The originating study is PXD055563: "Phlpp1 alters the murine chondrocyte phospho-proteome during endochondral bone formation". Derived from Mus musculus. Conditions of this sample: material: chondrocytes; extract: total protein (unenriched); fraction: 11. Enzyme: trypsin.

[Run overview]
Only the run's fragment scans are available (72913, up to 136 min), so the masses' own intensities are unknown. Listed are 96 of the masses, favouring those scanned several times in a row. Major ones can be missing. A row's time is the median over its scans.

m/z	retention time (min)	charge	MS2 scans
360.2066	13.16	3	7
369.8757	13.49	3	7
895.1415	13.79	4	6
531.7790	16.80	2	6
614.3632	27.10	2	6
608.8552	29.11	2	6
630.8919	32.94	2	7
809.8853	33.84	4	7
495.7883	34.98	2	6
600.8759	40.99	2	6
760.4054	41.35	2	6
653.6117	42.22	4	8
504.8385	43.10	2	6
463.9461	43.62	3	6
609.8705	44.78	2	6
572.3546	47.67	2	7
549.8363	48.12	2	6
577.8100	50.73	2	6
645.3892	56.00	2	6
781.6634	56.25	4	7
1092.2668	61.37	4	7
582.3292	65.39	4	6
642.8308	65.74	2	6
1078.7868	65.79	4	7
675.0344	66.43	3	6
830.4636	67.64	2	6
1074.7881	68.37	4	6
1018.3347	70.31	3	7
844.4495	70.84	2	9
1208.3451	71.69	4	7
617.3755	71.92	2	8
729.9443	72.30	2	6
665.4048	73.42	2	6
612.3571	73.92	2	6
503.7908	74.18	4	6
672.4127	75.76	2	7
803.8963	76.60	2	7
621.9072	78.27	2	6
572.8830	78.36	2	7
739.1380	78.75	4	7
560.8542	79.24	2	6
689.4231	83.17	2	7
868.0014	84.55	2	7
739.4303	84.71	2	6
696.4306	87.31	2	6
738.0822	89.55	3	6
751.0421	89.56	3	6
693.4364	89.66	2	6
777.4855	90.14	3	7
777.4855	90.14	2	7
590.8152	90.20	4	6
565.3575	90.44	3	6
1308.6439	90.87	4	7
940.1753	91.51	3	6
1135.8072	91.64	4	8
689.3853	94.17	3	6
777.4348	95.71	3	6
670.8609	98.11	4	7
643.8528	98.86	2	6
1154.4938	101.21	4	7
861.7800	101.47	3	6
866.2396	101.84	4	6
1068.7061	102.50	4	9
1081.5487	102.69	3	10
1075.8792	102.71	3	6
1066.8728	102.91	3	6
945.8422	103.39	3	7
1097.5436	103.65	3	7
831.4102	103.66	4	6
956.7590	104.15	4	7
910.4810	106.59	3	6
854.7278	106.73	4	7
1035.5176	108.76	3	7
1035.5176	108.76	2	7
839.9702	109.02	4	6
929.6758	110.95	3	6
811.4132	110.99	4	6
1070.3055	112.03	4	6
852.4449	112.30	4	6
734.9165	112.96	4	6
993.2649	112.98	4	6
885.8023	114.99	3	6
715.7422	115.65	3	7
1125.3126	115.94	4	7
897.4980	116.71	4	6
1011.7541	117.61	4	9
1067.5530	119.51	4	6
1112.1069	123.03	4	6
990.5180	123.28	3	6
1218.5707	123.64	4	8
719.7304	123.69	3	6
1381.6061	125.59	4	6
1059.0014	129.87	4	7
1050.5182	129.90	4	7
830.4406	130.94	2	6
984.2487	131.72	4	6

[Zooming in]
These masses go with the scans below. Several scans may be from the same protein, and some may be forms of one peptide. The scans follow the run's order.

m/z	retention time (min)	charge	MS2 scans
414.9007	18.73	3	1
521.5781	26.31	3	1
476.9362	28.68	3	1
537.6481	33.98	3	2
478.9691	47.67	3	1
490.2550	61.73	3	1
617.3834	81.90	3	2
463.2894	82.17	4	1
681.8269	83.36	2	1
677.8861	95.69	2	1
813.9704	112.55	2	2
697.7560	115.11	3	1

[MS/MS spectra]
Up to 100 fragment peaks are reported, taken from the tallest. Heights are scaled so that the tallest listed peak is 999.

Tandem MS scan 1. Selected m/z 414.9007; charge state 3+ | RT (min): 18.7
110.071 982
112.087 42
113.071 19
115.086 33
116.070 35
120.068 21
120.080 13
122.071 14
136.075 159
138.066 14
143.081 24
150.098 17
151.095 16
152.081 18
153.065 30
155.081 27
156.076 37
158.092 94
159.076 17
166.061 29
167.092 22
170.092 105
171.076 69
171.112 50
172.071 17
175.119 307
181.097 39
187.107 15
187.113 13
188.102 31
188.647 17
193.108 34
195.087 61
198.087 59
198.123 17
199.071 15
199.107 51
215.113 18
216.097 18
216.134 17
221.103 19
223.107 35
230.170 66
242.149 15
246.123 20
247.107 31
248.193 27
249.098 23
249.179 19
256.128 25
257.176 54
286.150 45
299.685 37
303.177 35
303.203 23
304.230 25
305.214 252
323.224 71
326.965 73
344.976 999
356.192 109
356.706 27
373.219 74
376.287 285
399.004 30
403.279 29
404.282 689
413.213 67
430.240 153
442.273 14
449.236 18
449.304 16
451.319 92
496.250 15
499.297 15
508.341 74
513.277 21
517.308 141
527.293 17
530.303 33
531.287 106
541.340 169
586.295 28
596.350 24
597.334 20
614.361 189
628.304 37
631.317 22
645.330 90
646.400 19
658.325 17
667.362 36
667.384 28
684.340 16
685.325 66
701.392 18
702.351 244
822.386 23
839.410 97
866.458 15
Call: [+304.2071]-VHGNTGPTR
Confidence: 0.99
Fragment ions: y1 = 175.119, y3 = 373.219, y3++ = 187.113, y4 = 430.240, y5 = 531.287, y6 = 645.330, y7 = 702.351, y8 = 839.410, b1 = 404.282, b2 = 541.340, b3++ = 299.685, b4++ = 356.706, y1-NH3 = 158.092, y3-NH3 = 356.192, y4-NH3 = 413.213, y5-H2O = 513.277, y6-NH3 = 628.304, y7-H2O = 684.340, y7-NH3 = 685.325, y8-NH3 = 822.386, a1 = 376.287, internal-GP = 155.081, internal-TG = 159.076, internal-HG-CO = 167.092, internal-PT-CO = 171.112, internal-GN = 172.071, internal-PT-H2O = 181.097, internal-NT-CO = 188.102, internal-HG = 195.087, internal-NT-H2O = 198.087, internal-PT = 199.107, internal-NT = 216.097, internal-TGP = 256.128, imm. H = 110.071, imm. R-NH3 = 112.087, whole tag = 305.214

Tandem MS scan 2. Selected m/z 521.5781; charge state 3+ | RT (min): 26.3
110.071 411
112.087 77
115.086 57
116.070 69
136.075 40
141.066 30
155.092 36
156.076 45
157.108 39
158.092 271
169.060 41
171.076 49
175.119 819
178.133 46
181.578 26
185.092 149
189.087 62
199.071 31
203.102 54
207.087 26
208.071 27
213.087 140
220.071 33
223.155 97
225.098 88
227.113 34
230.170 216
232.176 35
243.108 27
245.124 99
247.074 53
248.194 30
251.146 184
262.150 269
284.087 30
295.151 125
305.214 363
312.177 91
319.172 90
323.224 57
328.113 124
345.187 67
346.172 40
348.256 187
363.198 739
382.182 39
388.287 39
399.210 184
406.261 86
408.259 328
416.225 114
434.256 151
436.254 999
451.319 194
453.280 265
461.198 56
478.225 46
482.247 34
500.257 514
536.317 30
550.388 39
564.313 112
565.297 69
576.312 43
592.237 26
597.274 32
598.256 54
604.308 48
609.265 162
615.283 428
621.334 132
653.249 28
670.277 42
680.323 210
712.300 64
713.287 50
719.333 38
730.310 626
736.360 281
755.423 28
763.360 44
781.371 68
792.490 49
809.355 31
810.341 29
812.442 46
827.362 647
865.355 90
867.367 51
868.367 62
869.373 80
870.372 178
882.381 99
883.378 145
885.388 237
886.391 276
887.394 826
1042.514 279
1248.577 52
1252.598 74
Call: [+304.2071]-MQGDPDDTSHR
Confidence: 0.99
Fragment ions: y1 = 175.119, y2 = 312.177, y3 = 399.210, y4 = 500.257, y5 = 615.283, y6 = 730.310, y7 = 827.362, b1 = 436.254, b2 = 564.313, b3 = 621.334, b4 = 736.360, y1-H2O = 157.108, y1-NH3 = 158.092, y2-NH3 = 295.151, y3-NH3 = 382.182, y4-H2O = 482.247, y5-H2O = 597.274, y5-NH3 = 598.256, y6-H2O = 712.300, y6-NH3 = 713.287, y7-H2O = 809.355, y7-NH3 = 810.341, b3-NH3 = 604.308, b4-NH3 = 719.333, a1 = 408.259, a2 = 536.317, internal-TS-H2O = 171.076, internal-DP-CO = 185.092, internal-TS = 189.087, internal-SH-H2O = 207.087, internal-DP = 213.087, internal-SH = 225.098, internal-DPD = 328.113, internal-PDDTSH = 653.249, imm. H = 110.071, imm. R-NH3 = 112.087, whole tag = 305.214

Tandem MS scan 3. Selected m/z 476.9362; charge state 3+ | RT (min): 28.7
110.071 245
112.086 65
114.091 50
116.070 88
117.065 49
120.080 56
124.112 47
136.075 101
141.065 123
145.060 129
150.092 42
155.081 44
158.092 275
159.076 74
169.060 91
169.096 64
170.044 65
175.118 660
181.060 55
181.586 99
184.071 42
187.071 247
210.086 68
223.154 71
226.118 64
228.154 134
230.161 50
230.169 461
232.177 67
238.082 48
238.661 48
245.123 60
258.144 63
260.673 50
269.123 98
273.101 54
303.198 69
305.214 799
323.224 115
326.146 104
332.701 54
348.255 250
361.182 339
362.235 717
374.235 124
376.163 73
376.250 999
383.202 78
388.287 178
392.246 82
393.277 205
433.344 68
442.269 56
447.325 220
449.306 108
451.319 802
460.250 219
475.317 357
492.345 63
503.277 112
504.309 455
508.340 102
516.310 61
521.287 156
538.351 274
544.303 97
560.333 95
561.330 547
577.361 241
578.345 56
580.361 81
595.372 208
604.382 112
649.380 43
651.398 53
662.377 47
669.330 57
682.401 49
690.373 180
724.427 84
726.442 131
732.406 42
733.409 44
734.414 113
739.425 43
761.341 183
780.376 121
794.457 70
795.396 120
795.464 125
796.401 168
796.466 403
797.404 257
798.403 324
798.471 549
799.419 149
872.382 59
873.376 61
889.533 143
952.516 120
Call: [+304.2071]-AQGEGSGSK[+304.2071]
Confidence: 0.99
Fragment ions: y1 = 451.319, y2 = 538.351, y3 = 595.372, y4 = 682.401, y5 = 739.425, b1 = 376.250, b2 = 504.309, b3 = 561.330, b4 = 690.373, y2-H2O++ = 260.673, y3-H2O = 577.361, y3-NH3 = 578.345, y4-H2O++ = 332.701, b3-NH3 = 544.303, a1 = 348.255, a4 = 662.377, whole tag = 305.214

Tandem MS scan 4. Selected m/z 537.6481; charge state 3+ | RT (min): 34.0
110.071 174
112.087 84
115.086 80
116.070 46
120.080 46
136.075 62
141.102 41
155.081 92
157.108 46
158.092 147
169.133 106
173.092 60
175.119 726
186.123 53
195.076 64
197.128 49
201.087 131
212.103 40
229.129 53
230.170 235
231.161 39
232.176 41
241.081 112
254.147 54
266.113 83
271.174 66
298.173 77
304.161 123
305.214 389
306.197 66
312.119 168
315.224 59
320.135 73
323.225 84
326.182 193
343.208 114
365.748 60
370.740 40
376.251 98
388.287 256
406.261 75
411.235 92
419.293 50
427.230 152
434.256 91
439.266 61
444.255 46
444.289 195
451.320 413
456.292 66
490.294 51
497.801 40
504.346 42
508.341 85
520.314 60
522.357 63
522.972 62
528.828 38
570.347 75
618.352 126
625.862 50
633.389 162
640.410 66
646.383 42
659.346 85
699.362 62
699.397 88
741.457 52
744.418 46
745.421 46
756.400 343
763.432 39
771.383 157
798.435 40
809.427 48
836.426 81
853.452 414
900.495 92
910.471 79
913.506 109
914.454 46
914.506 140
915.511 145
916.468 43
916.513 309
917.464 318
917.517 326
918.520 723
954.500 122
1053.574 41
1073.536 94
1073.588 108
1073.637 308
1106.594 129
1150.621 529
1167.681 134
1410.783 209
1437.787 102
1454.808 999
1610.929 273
Call: [+304.2071]-RPVTPPSQTPAR
Confidence: 0.99
Fragment ions: y1 = 175.119, y3 = 343.208, y4 = 444.255, y6 = 659.346, y7 = 756.400, y8 = 853.452, y8++ = 427.230, y9 = 954.500, y10 = 1053.574, y11 = 1150.621, b1++ = 231.161, b7++ = 520.314, b8 = 1167.681, y1-H2O = 157.108, y1-NH3 = 158.092, y2-NH3 = 229.129, y3-NH3 = 326.182, y8-NH3 = 836.426, b2-NH3++ = 271.174, b3-NH3 = 640.410, b4-NH3 = 741.457, b4-H2O++ = 370.740, b9-H2O++ = 625.862, parent = 1610.929, internal-PVT = 298.173, imm. R-NH3 = 112.087, whole tag = 305.214

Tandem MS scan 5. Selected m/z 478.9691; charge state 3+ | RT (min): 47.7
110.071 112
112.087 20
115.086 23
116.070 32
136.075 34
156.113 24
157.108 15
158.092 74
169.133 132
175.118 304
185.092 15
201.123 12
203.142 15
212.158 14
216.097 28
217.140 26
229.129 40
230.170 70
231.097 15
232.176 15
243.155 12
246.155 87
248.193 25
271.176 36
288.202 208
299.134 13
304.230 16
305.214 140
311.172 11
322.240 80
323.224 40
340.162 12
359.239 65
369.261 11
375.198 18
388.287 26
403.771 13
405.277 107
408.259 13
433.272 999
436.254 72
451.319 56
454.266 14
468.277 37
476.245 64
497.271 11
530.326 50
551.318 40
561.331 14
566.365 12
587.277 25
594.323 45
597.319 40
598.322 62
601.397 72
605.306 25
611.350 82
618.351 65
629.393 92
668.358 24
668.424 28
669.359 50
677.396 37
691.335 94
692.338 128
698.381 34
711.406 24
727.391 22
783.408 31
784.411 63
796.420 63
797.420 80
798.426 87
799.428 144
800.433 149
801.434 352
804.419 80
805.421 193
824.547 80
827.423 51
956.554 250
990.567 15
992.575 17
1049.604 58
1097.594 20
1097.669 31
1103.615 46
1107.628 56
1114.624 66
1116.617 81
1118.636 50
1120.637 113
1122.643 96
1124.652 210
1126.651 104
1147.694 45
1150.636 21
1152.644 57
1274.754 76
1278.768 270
Call: [+304.2071]-K[+304.2071]SPPELR
Confidence: 0.35
Could also be: none of these - 0.65
Fragment ions: y1 = 175.118, y2 = 288.202, y5 = 611.350, y6 = 698.381, b1++ = 369.261, b2 = 824.547, b5 = 1147.694, y1-H2O = 157.108, y1-NH3 = 158.092, y2-NH3 = 271.176, y4-NH3 = 497.271, y5-NH3 = 594.323, b2-H2O++ = 403.771, imm. R-NH3 = 112.087, whole tag = 305.214

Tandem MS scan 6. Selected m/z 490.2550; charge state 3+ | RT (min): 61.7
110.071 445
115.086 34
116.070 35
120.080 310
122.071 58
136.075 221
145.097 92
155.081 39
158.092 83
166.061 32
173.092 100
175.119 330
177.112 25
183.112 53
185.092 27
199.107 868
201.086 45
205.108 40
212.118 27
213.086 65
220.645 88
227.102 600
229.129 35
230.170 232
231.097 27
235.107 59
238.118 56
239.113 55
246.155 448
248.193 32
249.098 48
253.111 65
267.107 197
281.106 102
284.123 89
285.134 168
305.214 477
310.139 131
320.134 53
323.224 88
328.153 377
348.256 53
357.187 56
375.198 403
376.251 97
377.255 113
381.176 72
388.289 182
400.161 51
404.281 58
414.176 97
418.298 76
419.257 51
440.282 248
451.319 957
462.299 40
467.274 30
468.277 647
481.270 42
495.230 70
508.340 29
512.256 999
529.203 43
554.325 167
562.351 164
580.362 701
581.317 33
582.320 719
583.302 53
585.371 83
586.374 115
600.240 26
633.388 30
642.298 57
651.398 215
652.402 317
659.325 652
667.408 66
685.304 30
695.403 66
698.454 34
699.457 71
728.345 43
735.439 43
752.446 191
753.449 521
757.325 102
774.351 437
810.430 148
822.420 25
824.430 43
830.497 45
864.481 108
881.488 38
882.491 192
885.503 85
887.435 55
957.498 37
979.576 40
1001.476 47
Call: [+304.2071]-YNLN[+0.9840]FHEAR
Confidence: 0.99
Fragment ions: y1 = 175.119, y2 = 246.155, y3 = 375.198, y4 = 512.256, y5 = 659.325, y6 = 774.351, y7 = 887.435, y8 = 1001.476, b1 = 468.277, b2 = 582.320, b3 = 695.403, b4 = 810.430, b5 = 957.498, y1-NH3 = 158.092, y2-NH3 = 229.129, y3-H2O = 357.187, y4-NH3 = 495.230, y5-NH3 = 642.298, y6-NH3 = 757.325, a1 = 440.282, a2 = 554.325, a3 = 667.408, internal-EA-CO = 173.092, internal-EA = 201.086, internal-HE-CO = 239.113, internal-HE-H2O = 249.098, internal-HE = 267.107, internal-FH = 285.134, internal-N[+0.9840]FH = 400.161, internal-FHE = 414.176, internal-N[+0.9840]FHE = 529.203, imm. H = 110.071, imm. F = 120.080, imm. Y = 136.075, whole tag = 305.214

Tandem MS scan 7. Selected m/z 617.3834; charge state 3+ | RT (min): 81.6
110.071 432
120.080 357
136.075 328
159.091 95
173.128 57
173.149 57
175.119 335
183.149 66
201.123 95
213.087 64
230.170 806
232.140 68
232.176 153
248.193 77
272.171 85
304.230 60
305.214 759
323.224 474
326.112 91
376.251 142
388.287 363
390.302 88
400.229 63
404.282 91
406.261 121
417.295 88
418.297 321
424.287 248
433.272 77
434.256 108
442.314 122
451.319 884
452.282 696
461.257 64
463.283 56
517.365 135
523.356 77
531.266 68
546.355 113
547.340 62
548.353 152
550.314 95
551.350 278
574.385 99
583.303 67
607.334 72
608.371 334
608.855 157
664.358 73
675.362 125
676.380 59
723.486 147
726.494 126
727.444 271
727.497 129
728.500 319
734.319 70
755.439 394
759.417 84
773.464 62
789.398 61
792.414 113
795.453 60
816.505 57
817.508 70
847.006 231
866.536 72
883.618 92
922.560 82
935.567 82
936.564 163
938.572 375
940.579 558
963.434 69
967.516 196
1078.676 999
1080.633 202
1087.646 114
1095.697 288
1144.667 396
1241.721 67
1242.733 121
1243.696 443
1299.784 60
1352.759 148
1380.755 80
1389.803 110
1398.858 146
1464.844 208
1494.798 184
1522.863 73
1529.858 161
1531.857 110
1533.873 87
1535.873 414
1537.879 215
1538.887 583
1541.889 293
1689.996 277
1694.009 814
Call: [+304.2071]-FVGFPDK[+304.2071]K[+304.2071]
Confidence: 0.99
Fragment ions: y1 = 451.319, y2 = 883.618, y2++ = 442.314, y4 = 1095.697, y4++ = 548.353, y6 = 1299.784, y7 = 1398.858, b1 = 452.282, b2 = 551.350, b3 = 608.371, b4 = 755.439, b6 = 967.516, y4-NH3 = 1078.676, a1 = 424.287, a2 = 523.356, a4 = 727.444, imm. F = 120.080, whole tag = 305.214

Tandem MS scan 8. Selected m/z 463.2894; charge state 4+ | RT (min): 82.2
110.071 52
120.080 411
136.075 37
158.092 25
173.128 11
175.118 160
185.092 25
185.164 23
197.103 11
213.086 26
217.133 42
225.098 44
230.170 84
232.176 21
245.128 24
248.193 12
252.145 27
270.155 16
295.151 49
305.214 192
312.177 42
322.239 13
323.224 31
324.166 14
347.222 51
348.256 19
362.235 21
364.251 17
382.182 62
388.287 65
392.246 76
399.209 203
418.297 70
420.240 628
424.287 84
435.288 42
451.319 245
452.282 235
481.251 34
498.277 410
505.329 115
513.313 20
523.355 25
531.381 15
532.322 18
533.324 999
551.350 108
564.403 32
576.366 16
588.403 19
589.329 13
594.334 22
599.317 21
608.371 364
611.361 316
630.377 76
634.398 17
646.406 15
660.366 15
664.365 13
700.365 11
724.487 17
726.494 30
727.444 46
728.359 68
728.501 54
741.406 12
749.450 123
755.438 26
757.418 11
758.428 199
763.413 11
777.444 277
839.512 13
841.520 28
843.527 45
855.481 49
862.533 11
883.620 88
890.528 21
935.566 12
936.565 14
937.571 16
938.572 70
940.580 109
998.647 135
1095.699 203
The same neutral mass as scan 7, in a different charge state. The peaks in common include that scan's b1, b2, b3, b4, y1, y2 and y4.
Call: [+304.2071]-FVGFPDK[+304.2071]K[+304.2071]
Confidence: 0.99
Fragment ions: y1 = 451.319, y2 = 883.620, y3 = 998.647, y4 = 1095.699, b1 = 452.282, b2 = 551.350, b3 = 608.371, b4 = 755.438, a1 = 424.287, a2 = 523.355, a4 = 727.444, imm. F = 120.080, whole tag = 305.214
Probably co-isolated: [+304.2071]-DLPFIVSHR, 3+, precursor 463.27. Ions: y1 = 175.118, y2 = 312.177, y3 = 399.209, y4 = 498.277, b2 = 533.324, y5 = 611.361, b3 = 630.377, y6 = 758.428, b4 = 777.444, y7 = 855.481, b5 = 890.528

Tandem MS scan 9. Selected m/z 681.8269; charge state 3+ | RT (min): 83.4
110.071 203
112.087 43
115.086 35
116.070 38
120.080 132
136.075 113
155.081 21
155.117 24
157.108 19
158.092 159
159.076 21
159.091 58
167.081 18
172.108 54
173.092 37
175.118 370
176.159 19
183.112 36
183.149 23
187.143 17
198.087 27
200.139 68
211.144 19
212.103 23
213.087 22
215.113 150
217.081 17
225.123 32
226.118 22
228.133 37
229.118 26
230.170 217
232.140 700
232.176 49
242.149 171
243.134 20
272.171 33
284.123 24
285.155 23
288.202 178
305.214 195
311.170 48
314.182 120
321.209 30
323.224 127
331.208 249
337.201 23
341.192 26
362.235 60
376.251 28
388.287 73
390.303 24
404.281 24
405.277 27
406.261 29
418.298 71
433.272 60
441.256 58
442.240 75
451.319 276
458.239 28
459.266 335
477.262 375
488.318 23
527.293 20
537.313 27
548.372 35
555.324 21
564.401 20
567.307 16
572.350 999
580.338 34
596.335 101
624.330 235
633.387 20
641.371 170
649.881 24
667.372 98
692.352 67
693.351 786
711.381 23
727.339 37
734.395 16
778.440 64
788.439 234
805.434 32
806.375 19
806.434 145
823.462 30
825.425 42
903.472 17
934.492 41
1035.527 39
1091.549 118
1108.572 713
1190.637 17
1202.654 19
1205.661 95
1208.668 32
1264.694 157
Call: unassigned

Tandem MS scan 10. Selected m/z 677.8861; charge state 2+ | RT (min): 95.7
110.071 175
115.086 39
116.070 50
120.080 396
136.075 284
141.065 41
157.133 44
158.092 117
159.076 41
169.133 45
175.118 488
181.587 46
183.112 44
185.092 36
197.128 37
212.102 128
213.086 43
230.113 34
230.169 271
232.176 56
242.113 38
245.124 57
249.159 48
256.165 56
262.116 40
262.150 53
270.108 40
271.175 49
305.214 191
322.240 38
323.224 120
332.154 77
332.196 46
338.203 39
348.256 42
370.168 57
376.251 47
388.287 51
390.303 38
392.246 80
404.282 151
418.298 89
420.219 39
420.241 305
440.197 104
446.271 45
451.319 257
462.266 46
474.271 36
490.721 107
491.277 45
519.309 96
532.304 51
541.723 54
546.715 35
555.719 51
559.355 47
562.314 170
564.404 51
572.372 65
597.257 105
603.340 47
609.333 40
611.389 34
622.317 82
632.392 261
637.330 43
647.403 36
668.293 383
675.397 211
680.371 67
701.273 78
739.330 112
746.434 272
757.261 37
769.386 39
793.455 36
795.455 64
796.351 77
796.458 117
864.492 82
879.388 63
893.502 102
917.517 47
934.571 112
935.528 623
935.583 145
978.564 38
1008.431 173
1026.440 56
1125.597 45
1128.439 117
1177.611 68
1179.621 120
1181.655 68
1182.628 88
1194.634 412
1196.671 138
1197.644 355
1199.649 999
Call: [+304.2071]-DAALAFLSSR
Confidence: 0.99
Fragment ions: y1 = 175.118, y2 = 262.150, y4 = 462.266, y5 = 609.333, y6 = 680.371, y7 = 793.455, y8 = 864.492, y9 = 935.528, b1 = 420.241, b2 = 491.277, b3 = 562.314, b4 = 675.397, b5 = 746.434, b6 = 893.502, y1-NH3 = 158.092, y2-NH3 = 245.124, y3-NH3 = 332.154, y9-H2O = 917.517, a1 = 392.246, a4 = 647.403, internal-AAL = 256.165, internal-LAF = 332.196, imm. F = 120.080, whole tag = 305.214

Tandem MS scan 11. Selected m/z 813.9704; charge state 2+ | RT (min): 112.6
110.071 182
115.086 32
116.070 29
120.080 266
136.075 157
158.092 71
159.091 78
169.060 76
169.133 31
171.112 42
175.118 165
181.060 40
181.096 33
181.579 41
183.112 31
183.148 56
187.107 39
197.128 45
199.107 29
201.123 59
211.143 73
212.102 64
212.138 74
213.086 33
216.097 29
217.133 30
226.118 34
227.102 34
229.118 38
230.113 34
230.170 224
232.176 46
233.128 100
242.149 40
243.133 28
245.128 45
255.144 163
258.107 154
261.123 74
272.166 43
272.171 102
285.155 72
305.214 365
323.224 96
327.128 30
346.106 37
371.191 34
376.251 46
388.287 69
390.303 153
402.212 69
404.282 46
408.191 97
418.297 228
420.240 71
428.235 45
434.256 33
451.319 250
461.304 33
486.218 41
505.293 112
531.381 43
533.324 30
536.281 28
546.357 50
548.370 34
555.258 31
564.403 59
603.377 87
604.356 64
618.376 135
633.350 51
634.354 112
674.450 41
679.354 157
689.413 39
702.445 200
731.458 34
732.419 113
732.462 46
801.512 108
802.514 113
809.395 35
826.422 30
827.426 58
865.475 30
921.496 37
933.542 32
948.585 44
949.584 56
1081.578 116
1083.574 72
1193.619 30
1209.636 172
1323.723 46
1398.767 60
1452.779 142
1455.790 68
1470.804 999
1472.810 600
Call: [+304.2071]-LQGVVFPYFPR
Confidence: 0.99
Fragment ions: y1 = 175.118, y2 = 272.171, y5 = 679.354, y6 = 826.422, y9 = 1081.578, y10 = 1209.636, b1 = 418.297, b2 = 546.357, b3 = 603.377, b4 = 702.445, b5 = 801.512, b6 = 948.585, y1-NH3 = 158.092, y2-NH3 = 255.144, y3-NH3 = 402.212, y6-NH3 = 809.395, a1 = 390.303, a4 = 674.450, internal-QGV = 285.155, internal-FPY = 408.191, internal-FPYF = 555.258, imm. F = 120.080, imm. Y = 136.075, whole tag = 305.214

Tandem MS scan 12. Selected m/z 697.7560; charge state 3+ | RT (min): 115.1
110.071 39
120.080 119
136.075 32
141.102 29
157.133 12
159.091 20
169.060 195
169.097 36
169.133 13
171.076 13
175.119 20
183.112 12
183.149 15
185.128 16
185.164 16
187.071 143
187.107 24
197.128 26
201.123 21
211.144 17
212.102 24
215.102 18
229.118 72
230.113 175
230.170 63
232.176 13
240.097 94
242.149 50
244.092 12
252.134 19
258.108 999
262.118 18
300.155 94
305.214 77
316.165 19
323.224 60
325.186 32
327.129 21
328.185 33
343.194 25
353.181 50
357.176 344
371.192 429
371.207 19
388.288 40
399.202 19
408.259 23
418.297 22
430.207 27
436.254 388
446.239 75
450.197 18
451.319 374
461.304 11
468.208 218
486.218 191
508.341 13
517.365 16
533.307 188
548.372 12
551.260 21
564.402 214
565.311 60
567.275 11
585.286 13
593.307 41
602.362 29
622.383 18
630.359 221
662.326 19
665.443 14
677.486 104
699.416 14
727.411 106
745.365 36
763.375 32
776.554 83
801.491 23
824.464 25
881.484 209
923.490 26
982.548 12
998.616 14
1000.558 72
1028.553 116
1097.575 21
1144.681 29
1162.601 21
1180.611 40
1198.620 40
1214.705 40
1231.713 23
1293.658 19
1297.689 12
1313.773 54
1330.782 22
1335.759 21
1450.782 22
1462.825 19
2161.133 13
Call: [+304.2071]-MPPPPGFSTVVLLK[+304.2071]
Confidence: 0.99
Fragment ions: y1 = 451.319, y2 = 564.402, y3 = 677.486, y4 = 776.554, b1 = 436.254, b2 = 533.307, b3 = 630.359, b4 = 727.411, b5 = 824.464, b6 = 881.484, b7 = 1028.553, b8-H2O = 1097.575, b9-H2O = 1198.620, b10-H2O = 1297.689, a1 = 408.259, a3 = 602.362, a4 = 699.416, a7 = 1000.558, internal-PPG = 252.134, internal-PPGF = 399.202, internal-PPPPG = 446.239, internal-PPPPGF = 593.307, imm. F = 120.080, whole tag = 305.214

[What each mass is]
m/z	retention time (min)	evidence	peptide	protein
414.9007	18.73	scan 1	[+304.2071]-VHGNTGPTR	Tssc4
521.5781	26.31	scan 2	[+304.2071]-MQGDPDDTSHR	Znf598
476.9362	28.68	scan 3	[+304.2071]-AQGEGSGSK[+304.2071]	Znf598
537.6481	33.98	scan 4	[+304.2071]-RPVTPPSQTPAR	Tssc4
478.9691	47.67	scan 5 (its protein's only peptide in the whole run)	[+304.2071]-K[+304.2071]SPPELR (only a guess)	Cyb5r1, if the peptide is right (rests on one peptide)
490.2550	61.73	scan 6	[+304.2071]-YNLN[+0.9840]FHEAR	Hapln1
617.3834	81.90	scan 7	[+304.2071]-FVGFPDK[+304.2071]K[+304.2071]	Hapln1
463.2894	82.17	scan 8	[+304.2071]-FVGFPDK[+304.2071]K[+304.2071]	Hapln1
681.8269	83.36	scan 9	unknown	-
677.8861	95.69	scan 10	[+304.2071]-DAALAFLSSR	Tssc4
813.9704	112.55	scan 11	[+304.2071]-LQGVVFPYFPR	Hapln1
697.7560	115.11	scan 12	[+304.2071]-MPPPPGFSTVVLLK[+304.2071]	Znf598

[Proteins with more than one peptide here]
- Scans 1, 4 and 10: 3 peptides of U5 small nuclear ribonucleoprotein TSSC4 (Tssc4, Q9JHE7). These scans cover residues 121-132, 137-145 and 177-186 of its 317 residues.
- Scans 2, 3 and 12: 3 peptides of E3 ubiquitin-protein ligase ZNF598 (Znf598, Q80YR4). These scans cover residues 172-182, 393-401 and 678-691 of its 908 residues.
- Scans 6, 7, 8 and 11: 3 peptides of Hyaluronan and proteoglycan link protein 1 (Hapln1, Q9QUP5). These scans cover residues 158-168, 172-180 and 336-343 of its 356 residues.